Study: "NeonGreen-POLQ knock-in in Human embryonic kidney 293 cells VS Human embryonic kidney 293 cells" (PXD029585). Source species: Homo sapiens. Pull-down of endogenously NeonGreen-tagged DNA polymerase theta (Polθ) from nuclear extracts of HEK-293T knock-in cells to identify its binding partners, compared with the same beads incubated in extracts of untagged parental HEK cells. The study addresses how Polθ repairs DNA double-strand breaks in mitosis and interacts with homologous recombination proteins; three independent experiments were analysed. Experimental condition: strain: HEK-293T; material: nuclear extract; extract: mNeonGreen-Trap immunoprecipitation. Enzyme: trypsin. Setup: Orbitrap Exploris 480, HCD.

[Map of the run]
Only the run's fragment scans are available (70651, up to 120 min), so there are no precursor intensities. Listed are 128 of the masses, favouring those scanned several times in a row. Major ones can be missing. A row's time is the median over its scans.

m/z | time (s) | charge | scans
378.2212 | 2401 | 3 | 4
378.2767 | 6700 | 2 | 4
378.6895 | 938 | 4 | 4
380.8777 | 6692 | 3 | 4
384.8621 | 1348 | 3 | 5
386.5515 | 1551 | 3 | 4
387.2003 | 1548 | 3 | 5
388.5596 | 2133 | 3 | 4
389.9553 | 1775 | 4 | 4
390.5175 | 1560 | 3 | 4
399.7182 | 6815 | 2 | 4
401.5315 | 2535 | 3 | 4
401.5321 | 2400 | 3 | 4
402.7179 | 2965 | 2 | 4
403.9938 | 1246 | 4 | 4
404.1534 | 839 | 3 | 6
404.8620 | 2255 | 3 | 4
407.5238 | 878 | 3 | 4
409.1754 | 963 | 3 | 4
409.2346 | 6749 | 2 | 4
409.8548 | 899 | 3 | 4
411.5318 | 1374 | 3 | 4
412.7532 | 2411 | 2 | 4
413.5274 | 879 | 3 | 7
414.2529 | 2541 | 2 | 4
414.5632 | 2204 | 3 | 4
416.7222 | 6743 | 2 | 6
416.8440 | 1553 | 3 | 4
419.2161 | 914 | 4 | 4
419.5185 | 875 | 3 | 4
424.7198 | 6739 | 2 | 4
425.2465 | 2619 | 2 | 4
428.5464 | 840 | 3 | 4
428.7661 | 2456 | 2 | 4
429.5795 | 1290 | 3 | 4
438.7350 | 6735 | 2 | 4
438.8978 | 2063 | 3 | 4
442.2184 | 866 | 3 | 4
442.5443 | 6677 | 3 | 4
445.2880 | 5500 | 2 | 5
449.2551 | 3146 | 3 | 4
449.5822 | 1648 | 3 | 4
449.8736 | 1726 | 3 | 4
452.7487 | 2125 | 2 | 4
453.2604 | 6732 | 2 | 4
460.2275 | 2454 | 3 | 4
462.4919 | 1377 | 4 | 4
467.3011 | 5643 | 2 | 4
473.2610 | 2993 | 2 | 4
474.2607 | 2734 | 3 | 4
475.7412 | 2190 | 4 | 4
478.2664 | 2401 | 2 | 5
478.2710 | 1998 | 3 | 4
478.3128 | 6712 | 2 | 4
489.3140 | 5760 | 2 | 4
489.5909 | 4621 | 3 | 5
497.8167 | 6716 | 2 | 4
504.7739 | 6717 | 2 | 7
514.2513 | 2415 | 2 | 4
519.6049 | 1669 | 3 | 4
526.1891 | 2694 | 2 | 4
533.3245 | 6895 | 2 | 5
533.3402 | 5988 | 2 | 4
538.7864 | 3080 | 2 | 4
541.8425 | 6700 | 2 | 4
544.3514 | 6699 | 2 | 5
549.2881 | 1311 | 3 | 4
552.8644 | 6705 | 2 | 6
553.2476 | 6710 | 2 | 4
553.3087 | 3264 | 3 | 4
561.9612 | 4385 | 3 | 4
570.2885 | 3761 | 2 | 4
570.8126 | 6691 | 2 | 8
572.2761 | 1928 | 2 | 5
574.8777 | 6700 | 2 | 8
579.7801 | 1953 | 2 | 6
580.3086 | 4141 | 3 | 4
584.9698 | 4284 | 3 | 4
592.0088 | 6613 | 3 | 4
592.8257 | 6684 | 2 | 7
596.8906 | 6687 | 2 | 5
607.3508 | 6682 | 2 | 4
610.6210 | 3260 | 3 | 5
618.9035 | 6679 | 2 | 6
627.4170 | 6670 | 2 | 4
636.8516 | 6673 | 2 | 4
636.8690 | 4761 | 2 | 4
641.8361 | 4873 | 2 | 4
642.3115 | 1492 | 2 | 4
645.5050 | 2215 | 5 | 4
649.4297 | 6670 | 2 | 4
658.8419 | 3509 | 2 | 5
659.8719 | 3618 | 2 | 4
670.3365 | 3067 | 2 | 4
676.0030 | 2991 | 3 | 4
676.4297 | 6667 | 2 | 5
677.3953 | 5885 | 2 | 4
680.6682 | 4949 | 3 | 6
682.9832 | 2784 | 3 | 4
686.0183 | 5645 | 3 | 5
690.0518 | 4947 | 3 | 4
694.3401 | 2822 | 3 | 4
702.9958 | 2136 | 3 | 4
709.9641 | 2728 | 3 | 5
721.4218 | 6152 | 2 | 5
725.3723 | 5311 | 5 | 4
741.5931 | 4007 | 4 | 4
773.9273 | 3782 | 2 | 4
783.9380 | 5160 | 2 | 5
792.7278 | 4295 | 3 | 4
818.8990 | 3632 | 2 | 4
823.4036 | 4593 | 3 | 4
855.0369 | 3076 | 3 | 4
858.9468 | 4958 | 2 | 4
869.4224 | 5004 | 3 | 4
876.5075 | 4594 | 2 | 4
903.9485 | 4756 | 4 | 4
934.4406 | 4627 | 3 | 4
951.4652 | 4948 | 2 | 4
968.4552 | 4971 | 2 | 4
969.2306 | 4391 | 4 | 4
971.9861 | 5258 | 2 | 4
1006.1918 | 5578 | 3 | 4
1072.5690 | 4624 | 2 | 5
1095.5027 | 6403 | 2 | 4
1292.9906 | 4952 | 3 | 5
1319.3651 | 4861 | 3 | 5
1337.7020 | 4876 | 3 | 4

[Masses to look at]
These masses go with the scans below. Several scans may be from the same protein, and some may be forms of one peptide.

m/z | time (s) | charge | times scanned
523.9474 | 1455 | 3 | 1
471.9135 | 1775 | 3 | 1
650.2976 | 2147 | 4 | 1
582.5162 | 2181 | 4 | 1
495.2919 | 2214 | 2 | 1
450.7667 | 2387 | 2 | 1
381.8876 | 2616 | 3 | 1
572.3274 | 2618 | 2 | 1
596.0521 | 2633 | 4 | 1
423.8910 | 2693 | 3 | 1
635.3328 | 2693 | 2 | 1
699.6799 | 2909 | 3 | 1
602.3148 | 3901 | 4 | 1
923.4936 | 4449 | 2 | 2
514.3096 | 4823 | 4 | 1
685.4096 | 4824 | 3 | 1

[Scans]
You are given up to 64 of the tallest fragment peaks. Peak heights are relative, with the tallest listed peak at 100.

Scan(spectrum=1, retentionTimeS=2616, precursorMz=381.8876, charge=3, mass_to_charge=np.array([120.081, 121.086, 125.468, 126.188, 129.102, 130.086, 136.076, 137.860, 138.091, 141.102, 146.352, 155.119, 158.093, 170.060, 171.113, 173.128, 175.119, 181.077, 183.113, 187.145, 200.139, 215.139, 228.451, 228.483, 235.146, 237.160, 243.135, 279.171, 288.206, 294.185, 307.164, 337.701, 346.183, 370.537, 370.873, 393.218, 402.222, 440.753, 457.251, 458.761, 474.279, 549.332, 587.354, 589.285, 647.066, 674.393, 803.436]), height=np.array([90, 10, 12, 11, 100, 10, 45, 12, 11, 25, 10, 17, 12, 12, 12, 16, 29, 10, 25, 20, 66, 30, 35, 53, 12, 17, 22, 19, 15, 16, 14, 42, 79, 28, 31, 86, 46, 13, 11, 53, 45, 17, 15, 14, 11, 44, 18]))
Proposed sequence: NLLESLKGNR (almost certain, 99%)
Fragment matches:
158.093: y1-NH3
175.119: y1
200.139: a2
215.139: int LE-CO
243.135: int LE
294.185: y5^2
337.701: y6^2
346.183: y3
393.218: y7-H2O^2
402.222: y7^2
457.251: y4-NH3
458.761: y8^2
474.279: y4
674.393: y6
803.436: y7

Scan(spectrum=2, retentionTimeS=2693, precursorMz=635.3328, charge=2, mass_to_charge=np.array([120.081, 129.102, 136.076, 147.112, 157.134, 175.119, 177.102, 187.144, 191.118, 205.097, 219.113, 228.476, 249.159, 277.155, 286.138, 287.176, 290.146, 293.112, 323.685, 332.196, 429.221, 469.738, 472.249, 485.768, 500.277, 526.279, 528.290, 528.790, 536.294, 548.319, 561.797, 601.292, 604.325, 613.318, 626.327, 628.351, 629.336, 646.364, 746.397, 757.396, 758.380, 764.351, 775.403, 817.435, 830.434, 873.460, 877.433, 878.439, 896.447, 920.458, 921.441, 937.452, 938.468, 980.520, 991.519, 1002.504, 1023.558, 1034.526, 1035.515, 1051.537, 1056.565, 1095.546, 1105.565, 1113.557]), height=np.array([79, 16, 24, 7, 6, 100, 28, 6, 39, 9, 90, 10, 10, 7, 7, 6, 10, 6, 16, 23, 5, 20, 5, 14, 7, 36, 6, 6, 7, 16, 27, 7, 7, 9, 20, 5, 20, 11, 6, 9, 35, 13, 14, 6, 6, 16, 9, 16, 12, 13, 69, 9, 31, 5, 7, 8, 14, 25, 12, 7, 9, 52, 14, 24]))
Proposed sequence: FAIYETVRDR (almost certain, 99%)
Fragment matches:
120.081: imm(F)
136.076: imm(Y)
175.119: y1
191.118: a2
219.113: b2
249.159: int IY-CO
277.155: int IY
290.146: y2
293.112: int YE
323.685: y5^2
332.196: b3
429.221: y3-NH3
469.738: y7^2
472.249: int TVRD
526.279: y8^2
528.290: y4-NH3
561.797: y9^2
626.327: precursor-H2O^2
628.351: y5-H2O
629.336: y5-NH3
646.364: y5
757.396: y6-H2O
758.380: y6-NH3
775.403: y6
920.458: y7-H2O
921.441: y7-NH3
938.468: y7
980.520: b8
1034.526: y8-NH3
1095.546: b9
1105.565: y9-NH3

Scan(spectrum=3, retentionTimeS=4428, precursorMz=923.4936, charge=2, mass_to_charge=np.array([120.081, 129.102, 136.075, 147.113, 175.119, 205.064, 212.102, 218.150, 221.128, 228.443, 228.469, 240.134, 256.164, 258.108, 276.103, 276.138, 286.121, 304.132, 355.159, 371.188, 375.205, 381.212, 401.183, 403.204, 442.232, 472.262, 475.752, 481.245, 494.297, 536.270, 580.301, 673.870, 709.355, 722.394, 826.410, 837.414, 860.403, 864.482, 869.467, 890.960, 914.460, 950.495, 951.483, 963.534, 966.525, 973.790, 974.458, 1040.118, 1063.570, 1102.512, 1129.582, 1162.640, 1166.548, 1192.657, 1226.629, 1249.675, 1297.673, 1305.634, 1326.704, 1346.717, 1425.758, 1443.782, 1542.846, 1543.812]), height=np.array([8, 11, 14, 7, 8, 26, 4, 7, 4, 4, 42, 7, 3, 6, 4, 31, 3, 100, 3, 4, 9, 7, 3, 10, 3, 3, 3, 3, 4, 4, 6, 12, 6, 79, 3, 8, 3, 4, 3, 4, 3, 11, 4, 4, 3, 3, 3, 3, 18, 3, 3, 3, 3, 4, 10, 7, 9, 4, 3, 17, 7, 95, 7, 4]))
Proposed sequence: M(ox)GVVPPGTQVEQLLYAK (almost certain, 99%)
Fragment matches:
129.102: y1-H2O
136.075: imm(Y)
147.113: y1
205.064: b2
218.150: y2
240.134: b3-CH4SO
256.164: int GVV
258.108: int EQ
276.138: a3
286.121: b3-H2O
304.132: b3
375.205: a4
381.212: y3
403.204: b4
494.297: y4
673.870: y12^2
722.394: y13^2
864.482: y7
1192.657: y10
1249.675: y11
1346.717: y12
1425.758: y13-H2O
1443.782: y13
1542.846: y14

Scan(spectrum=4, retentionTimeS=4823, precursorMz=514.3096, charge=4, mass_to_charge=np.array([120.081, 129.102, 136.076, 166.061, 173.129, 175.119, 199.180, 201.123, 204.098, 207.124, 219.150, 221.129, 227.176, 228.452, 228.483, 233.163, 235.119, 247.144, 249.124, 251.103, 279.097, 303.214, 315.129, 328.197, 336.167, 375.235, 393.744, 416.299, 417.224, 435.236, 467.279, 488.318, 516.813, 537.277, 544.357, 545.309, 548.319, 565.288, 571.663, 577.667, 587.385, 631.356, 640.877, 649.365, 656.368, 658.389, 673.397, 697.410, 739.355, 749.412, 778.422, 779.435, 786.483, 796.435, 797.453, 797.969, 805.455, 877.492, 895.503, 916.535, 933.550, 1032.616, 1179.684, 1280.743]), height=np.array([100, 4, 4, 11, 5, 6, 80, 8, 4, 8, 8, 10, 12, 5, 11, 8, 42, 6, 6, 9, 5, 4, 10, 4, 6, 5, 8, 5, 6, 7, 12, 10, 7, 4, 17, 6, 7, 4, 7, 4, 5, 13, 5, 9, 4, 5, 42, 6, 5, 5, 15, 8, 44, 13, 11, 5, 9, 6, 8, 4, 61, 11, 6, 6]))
Proposed sequence: LIPHTVLTFVFLEQLRK (almost certain, 99%)
Fragment matches:
120.081: imm(F)
129.102: y1-H2O
173.129: int TV-CO
199.180: a2
201.123: int TV
207.124: int PH-CO
219.150: int FV-CO
221.129: int TF-CO
227.176: b2
235.119: int PH
247.144: int FV
249.124: int TF
303.214: y2
328.197: y5-H2O^2
336.167: int PHT
393.744: y6^2
416.299: y3
435.236: int PHTV
467.279: y7^2
516.813: y8^2
544.357: y4
548.319: int PHTVL
577.667: y14^3
640.877: y10^2
649.365: int PHTVLT
656.368: y5-NH3
673.397: y5
697.410: y11^2
786.483: y6
916.535: y7-NH3
933.550: y7
1032.616: y8
1179.684: y9
1280.743: y10

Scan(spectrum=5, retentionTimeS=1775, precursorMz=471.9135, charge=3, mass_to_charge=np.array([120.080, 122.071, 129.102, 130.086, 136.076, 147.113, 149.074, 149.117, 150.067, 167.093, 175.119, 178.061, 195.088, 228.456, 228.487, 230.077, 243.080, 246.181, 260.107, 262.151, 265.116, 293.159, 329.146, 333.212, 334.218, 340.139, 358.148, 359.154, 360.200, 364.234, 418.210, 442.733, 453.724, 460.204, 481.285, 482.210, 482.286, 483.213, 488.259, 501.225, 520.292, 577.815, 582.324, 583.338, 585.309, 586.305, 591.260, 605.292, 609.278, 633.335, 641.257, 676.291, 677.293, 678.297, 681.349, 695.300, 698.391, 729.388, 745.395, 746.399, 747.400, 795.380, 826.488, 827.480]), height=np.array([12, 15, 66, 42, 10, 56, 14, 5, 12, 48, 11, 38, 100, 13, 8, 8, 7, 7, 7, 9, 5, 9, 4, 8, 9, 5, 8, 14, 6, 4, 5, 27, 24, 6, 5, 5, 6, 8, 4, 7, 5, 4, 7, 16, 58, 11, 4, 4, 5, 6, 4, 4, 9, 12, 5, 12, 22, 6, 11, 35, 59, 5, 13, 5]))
Proposed sequence: MQNDVKLPQGQR (almost certain, 99%)
Fragment matches:
175.119: y1
243.080: b2-NH3
260.107: b2
293.159: y5^2
360.200: y3
488.259: y4
577.815: y10^2
585.309: y5
633.335: y11-NH3^2
698.391: y6
826.488: y7

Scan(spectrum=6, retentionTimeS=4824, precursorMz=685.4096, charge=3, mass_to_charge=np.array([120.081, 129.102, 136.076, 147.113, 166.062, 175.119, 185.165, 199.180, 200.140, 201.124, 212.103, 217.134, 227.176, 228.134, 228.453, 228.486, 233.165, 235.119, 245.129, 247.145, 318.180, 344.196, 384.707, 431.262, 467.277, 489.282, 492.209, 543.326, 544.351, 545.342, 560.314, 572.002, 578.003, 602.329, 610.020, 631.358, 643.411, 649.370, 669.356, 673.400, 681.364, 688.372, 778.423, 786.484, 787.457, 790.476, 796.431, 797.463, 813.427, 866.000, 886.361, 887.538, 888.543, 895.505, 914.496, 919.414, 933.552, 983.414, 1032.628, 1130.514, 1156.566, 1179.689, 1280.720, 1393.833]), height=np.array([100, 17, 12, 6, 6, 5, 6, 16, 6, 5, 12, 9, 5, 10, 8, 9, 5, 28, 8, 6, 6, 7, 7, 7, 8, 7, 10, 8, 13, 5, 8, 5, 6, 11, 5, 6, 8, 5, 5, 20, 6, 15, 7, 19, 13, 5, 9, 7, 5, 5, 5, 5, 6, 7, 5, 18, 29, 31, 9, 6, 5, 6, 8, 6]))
The same neutral mass as scan 4, in a different charge state and at about the same time. Recurring here: that scan's y4, y5, y6, y7, y7^2, y8, y9 and y10.
Proposed sequence: LIPHTVLTFVFLEQLRK (almost certain, 99%)
Fragment matches:
120.081: imm(F)
129.102: y1-H2O
147.113: y1
199.180: a2
200.140: y3-NH3^2
227.176: b2
467.277: y7^2
544.351: y4
610.020: y15^3
649.370: int PHTVLT
673.400: y5
786.484: y6
797.463: y13^2
866.000: y14^2
933.552: y7
1032.628: y8
1179.689: y9
1280.720: y10
1393.833: y11
Probably co-isolated: KEFIYYADVKEPESFPFVILGNK (4+), giving y3 318.180, y4 431.262, y6 643.411, b5 681.364, y8 887.538

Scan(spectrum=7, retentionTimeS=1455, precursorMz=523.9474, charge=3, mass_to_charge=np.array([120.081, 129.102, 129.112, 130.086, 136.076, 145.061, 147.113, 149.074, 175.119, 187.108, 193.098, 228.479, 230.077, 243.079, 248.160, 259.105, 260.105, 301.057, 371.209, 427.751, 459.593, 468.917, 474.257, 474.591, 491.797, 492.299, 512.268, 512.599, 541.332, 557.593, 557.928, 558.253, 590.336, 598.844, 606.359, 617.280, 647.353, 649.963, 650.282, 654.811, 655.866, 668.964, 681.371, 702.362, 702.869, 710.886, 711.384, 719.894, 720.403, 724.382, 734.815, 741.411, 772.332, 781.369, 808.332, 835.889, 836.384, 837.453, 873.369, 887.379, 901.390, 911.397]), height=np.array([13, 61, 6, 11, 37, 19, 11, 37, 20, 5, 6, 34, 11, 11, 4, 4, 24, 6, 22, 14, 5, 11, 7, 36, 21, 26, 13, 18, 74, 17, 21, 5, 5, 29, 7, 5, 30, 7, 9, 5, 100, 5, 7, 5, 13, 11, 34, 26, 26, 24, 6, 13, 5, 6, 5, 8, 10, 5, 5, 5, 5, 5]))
Relative to scan 5, the neutral mass is about 156.10 Da heavier. Recurring here: that scan's b2 and y1. Shifted by that mass, divided by the ion's charge: scan 5's y5 to 741.411 (y6 here), y5^2 to 371.209 (y6^2 here), y10^2 to 655.866 (y11^2 here).
Proposed sequence: MQNDVKLPQGQRR (almost certain, 99%)
Fragment matches:
129.112: imm(R)
175.119: y1
230.077: int ND
243.079: b2-NH3
260.105: b2
371.209: y6^2
427.751: y7^2
491.797: y8^2
492.299: y8^2 13C
541.332: y9^2
590.336: y10-NH3^2
598.844: y10^2
647.353: y11-NH3^2
655.866: y11^2
710.886: y12-H2O^2
711.384: y12-NH3^2
719.894: y12^2
724.382: y6-NH3
741.411: y6

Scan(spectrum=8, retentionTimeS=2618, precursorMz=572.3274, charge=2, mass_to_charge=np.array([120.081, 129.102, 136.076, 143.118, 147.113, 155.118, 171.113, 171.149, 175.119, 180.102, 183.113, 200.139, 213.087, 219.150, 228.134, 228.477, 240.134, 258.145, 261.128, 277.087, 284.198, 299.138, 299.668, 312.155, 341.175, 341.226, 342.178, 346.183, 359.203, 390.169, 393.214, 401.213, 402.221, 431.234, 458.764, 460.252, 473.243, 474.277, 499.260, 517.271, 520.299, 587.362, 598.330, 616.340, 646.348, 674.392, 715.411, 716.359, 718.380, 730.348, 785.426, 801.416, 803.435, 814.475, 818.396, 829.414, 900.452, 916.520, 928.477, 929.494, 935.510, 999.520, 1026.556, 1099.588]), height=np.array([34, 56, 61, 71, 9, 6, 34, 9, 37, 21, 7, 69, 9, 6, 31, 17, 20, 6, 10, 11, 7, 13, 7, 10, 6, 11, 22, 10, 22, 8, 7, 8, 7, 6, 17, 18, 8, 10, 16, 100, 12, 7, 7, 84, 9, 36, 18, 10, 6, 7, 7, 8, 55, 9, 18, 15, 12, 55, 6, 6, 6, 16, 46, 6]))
The same neutral mass as scan 1, in a different charge state and at about the same time. The peaks in common include that scan's y1, y3, y4, y6, y7, y7^2 and y8^2.
Proposed sequence: NLLESLKGNR (almost certain, 99%)
Fragment matches:
175.119: y1
200.139: a2
228.134: b2
346.183: y3
393.214: y7-H2O^2
402.221: y7^2
458.764: y8^2
474.277: y4
587.362: y5
674.392: y6
785.426: y7-H2O
803.435: y7
916.520: y8
Probably co-isolated: AVLM(ox)EKPDVVVGTPSR (3+), giving b2 171.113, b3 284.198, y3 359.203, b4 431.234, y4 460.252, y5 517.271, y6 616.340, y7 715.411, y8 814.475, b8 900.452, b9 999.520, y10 1026.556

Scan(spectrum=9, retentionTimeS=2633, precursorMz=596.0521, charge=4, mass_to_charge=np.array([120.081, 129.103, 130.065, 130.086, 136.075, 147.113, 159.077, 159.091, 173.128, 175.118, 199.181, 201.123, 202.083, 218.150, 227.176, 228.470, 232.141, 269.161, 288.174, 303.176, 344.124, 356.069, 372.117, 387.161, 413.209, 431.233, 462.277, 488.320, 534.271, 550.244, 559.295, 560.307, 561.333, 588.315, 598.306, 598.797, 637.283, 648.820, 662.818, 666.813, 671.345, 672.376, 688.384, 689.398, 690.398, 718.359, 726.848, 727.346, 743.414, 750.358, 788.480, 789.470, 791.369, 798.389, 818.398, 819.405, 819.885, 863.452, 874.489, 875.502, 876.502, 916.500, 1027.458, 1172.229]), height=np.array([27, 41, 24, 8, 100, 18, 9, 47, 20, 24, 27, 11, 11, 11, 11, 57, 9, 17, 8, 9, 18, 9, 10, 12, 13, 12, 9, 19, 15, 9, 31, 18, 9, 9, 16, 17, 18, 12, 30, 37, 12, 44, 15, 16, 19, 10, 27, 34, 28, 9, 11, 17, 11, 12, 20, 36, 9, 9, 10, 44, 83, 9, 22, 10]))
Proposed sequence: QRFQQHLEQEQWALQQQR (almost certain, 99%)
Fragment matches:
120.081: imm(F)
159.091: imm(W)
175.118: y1
303.176: y2
413.209: b6^2
431.233: y3
534.271: b8^2
559.295: y4
598.306: b9^2
648.820: y10-H2O^2
662.818: b10^2
672.376: y5
726.848: b11^2
727.346: b11^2 13C
743.414: y6
819.885: b12^2

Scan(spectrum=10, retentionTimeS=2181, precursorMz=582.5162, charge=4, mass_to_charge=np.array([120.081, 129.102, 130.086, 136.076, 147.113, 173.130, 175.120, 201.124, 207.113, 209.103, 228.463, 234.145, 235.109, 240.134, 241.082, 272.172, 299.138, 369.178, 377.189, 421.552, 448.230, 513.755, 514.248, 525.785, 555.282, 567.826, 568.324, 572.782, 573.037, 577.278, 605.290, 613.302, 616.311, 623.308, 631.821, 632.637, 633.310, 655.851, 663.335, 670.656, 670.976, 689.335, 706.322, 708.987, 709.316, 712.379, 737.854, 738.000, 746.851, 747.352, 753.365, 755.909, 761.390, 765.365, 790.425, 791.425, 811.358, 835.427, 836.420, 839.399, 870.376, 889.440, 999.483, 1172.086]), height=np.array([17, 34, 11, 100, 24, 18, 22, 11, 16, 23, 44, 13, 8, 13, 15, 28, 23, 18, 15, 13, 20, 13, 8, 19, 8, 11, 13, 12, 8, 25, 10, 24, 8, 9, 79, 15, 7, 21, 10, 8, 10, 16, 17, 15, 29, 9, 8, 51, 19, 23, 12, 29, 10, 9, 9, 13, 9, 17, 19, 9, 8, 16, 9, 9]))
Proposed sequence: AHPAAEEEDDPDRPIEFSSSK (almost certain, 99%)
Fragment matches:
120.081: imm(F)
129.102: y1-H2O
130.086: y1-NH3
147.113: y1
209.103: b2
234.145: y2
240.134: int PAA
369.178: int PAAE
377.189: b4
421.552: y11^3
448.230: b5
525.785: y9^2
555.282: y5
577.278: b6
623.308: y11-NH3^2
631.821: y11^2
689.335: y12^2
706.322: b7
737.854: y13-H2O^2
746.851: y13^2
747.352: y13^2 13C
811.358: y14^2

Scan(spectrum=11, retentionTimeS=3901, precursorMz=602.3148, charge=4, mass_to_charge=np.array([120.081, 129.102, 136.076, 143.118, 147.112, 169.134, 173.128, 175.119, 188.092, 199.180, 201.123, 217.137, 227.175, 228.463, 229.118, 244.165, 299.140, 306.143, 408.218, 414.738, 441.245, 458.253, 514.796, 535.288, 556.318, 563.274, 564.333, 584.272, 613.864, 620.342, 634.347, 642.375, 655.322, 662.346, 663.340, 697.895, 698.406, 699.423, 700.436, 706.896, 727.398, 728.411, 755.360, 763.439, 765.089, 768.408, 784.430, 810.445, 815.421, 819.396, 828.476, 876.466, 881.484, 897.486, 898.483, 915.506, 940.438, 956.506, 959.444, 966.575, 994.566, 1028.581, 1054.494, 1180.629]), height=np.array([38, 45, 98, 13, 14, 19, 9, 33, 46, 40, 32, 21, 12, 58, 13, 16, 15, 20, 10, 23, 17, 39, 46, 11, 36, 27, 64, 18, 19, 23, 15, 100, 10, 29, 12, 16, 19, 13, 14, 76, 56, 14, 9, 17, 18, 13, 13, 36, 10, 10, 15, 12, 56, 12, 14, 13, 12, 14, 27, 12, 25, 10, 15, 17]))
Proposed sequence: RAMFGVYDNIGILGNFEKHPK (almost certain, 99%)
Fragment matches:
120.081: imm(F)
129.102: y1-H2O
136.076: imm(Y)
147.112: y1
244.165: y2
535.288: y9^2
563.274: b5
620.342: y11^2
634.347: y17^3
662.346: b6
768.408: y6-NH3
940.438: b8
956.506: y8
1054.494: b9

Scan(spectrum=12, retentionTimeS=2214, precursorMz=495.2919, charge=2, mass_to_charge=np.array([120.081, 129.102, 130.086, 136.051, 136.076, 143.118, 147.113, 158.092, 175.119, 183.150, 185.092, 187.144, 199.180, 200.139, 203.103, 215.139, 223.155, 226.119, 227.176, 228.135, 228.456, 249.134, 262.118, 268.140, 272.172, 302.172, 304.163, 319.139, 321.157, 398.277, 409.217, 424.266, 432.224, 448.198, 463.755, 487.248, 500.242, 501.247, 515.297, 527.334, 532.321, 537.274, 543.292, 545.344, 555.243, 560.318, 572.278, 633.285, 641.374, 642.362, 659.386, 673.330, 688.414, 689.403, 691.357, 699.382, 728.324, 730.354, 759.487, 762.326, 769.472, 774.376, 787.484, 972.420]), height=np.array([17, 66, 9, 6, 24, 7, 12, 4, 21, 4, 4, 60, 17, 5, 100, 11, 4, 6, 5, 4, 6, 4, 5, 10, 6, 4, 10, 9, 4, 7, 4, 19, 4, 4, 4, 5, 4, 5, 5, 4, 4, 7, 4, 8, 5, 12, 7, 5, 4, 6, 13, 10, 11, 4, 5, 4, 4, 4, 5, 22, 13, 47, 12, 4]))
Proposed sequence: KNFGIKVPS (highly likely, 90%)
Fragment matches:
120.081: imm(F)
185.092: y2-H2O
203.103: y2
226.119: b2-NH3
302.172: y3
319.139: int NFG
398.277: int GIKV
432.224: int NFGI
532.321: a5
543.292: b5-NH3
560.318: b5
688.414: b6
759.487: a7
769.472: b7-H2O
787.484: b7

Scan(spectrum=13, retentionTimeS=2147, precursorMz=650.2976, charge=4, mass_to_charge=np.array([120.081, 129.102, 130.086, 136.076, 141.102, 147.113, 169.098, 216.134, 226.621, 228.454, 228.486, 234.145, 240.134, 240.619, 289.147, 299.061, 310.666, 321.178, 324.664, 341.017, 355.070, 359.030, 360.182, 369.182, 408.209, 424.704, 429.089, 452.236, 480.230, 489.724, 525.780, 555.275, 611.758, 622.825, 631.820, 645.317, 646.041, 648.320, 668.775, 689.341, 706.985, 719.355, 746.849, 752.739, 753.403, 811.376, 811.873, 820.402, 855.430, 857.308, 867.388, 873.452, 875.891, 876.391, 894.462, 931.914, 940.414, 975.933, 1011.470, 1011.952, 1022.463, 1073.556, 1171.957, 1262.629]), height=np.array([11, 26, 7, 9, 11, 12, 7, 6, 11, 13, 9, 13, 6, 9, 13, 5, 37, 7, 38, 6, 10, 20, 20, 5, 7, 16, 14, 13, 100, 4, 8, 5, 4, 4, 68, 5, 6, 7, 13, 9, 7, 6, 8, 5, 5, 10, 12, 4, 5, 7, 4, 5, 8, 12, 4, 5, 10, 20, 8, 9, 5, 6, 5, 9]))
Relative to scan 10, the neutral mass is about 271.13 Da heavier. The peaks in common include that scan's y1, y2, y5, y9^2, y11^2, y12^2, y13^2 and y14^2. Moved by the same mass: scan 10's b2 to 480.230 (b4 here), b4 to 648.320 (b6 here), b5 to 719.355 (b7 here).
Proposed sequence: DRAHPAAEEEDDPDRPIEFSSSK (almost certain, 99%)
Fragment matches:
120.081: imm(F)
129.102: y1-H2O
130.086: y1-NH3
141.102: int PA-CO
147.113: y1
169.098: int PA
216.134: y2-H2O
234.145: y2
240.134: int PAA
240.619: b4^2
289.147: b5^2
321.178: y3
324.664: b6^2
360.182: b7^2
408.209: y4
424.704: b8^2
452.236: a4
480.230: b4
525.780: y9^2
555.275: y5
622.825: y11-H2O^2
631.820: y11^2
646.041: precursor-NH3^4
648.320: b6
668.775: b12^2
689.341: y12^2
706.985: y19^3
719.355: b7
746.849: y13^2
811.376: y14^2
811.873: y14^2 13C
867.388: y15-NH3^2
875.891: y15^2
876.391: y15^2 13C
894.462: y8
940.414: y16^2
975.933: y17^2
1022.463: b18^2
1262.629: y11

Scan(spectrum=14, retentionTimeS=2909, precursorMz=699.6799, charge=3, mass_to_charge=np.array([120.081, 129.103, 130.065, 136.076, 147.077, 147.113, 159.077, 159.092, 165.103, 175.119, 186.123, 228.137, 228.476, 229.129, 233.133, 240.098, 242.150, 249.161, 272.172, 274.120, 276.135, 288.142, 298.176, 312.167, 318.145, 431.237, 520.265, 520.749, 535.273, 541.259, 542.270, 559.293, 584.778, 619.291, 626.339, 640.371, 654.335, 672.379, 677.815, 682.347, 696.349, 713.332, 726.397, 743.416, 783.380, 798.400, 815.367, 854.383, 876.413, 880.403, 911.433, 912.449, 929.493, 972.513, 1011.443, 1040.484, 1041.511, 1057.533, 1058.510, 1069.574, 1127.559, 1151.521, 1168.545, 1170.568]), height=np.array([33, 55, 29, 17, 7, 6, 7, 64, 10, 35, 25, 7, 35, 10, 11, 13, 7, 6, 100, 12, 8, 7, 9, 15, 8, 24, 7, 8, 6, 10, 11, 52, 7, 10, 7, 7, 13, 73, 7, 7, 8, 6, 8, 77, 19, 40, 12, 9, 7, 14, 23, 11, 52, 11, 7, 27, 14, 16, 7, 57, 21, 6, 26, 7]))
Compared with scan 9, this peptide measures about 284.16 Da lighter. The peaks in common include that scan's y1, y3, y4, y5 and y6. Shifted by that mass, divided by the ion's charge: that scan's b10^2 to 520.749 (b8^2 here), b11^2 to 584.778 (b9^2 here), b12^2 to 677.815 (b10^2 here).
Proposed sequence: FQQHLEQEQWALQQQR (almost certain, 99%)
Fragment matches:
120.081: imm(F)
159.092: imm(W)
175.119: y1
242.150: int LQ
276.135: b2
431.237: y3
520.749: b8^2
541.259: b4
542.270: y4-NH3
559.293: y4
584.778: b9^2
626.339: a5
654.335: b5
672.379: y5
677.815: b10^2
713.332: b11^2
726.397: y6-NH3
743.416: y6
783.380: b6
911.433: b7
929.493: y7
1040.484: b8
1151.521: b9-NH3
1168.545: b9

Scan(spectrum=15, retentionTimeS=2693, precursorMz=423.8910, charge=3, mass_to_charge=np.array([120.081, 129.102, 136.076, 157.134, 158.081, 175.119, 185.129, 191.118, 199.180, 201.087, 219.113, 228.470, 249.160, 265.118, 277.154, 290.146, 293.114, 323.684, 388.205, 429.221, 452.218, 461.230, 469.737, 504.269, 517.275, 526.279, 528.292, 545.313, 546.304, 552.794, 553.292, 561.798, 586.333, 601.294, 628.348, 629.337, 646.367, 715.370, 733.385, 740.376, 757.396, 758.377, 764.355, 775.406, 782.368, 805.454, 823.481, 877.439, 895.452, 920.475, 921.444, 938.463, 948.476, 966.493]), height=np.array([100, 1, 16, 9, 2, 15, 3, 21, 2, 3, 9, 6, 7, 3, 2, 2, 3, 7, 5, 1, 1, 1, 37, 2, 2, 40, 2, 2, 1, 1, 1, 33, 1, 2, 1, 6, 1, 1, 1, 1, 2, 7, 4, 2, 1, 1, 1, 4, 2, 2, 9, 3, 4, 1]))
The same neutral mass as scan 2, at another charge and at about the same time. Shared peaks include scan 2's y2, y5, y5^2, y6, y7, y7^2, y8^2 and y9^2.
Proposed sequence: FAIYETVRDR (almost certain, 99%)
Fragment matches:
120.081: imm(F)
136.076: imm(Y)
157.134: int AI-CO
175.119: y1
185.129: int AI
191.118: a2
219.113: b2
249.160: int IY-CO
265.118: int YE-CO
277.154: int IY
290.146: y2
293.114: int YE
323.684: y5^2
388.205: y6^2
429.221: y3-NH3
461.230: y7-NH3^2
469.737: y7^2
517.275: y8-H2O^2
526.279: y8^2
528.292: y4-NH3
545.313: y4
552.794: y9-H2O^2
553.292: y9-NH3^2
561.798: y9^2
628.348: y5-H2O
629.337: y5-NH3
646.367: y5
757.396: y6-H2O
758.377: y6-NH3
775.406: y6
921.444: y7-NH3
938.463: y7

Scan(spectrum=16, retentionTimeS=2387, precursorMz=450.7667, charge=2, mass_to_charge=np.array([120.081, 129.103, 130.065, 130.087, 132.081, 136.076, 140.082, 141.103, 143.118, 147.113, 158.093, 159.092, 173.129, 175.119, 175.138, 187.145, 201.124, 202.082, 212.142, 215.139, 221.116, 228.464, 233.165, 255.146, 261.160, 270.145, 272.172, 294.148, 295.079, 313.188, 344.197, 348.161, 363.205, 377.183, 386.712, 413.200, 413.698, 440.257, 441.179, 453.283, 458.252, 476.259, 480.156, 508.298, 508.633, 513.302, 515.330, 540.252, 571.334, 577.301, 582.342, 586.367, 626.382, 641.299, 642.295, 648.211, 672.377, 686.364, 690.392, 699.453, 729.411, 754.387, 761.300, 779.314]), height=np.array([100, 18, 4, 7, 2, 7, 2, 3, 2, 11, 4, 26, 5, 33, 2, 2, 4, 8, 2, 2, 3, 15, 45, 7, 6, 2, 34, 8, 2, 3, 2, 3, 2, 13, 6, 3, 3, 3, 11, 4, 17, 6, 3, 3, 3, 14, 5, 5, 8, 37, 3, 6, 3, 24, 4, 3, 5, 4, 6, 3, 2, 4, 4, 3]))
Proposed sequence: SNLAQVIR (about even, 55%) or another sequence or form (about even, 45%)
Fragment matches:
158.093: y1-NH3
175.119: y1
202.082: b2
515.330: y4
586.367: y5
699.453: y6

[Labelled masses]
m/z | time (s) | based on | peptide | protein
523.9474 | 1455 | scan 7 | MQNDVKLPQGQRR | SLC25A10
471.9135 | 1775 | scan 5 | MQNDVKLPQGQR | SLC25A10
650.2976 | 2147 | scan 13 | DRAHPAAEEEDDPDRPIEFSSSK | UQCC4
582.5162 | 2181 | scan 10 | AHPAAEEEDDPDRPIEFSSSK | UQCC4
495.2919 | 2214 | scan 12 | KNFGIKVPS | SLC25A10
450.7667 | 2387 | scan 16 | SNLAQVIR (uncertain) | CEP131, if the peptide is right
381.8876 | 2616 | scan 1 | NLLESLKGNR | MTPAP
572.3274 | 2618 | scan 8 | NLLESLKGNR | MTPAP
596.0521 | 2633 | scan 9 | QRFQQHLEQEQWALQQQR | CEP131
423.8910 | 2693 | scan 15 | FAIYETVRDR | SLC25A10
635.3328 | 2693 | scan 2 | FAIYETVRDR | SLC25A10
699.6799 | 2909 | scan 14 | FQQHLEQEQWALQQQR | CEP131
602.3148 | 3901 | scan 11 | RAMFGVYDNIGILGNFEKHPK | MRPL51
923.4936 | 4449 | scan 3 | M(ox)GVVPPGTQVEQLLYAK | SFXN2
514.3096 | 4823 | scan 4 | LIPHTVLTFVFLEQLRK | SLC25A10
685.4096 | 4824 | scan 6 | LIPHTVLTFVFLEQLRK | SLC25A10

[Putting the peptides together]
- Scans 2, 4, 5, 6, 7, 12 and 15: 5 peptides of Mitochondrial dicarboxylate carrier (SLC25A10, Q9UBX3). These scans cover residues 79-88, 127-139 and 263-287 of its 287 residues.
- Scans 9 and 14: 2 peptides of Centrosomal protein of 131 kDa (CEP131, Q9UPN4). These scans cover residues 776-793 of its 1083 residues. Scan 16 may belong here too.
- Scans 10 and 13: 2 peptides of Ubiquinol-cytochrome c reductase complex assembly factor 4 (UQCC4, Q4G0I0). These scans cover residues 34-56 of its 132 residues.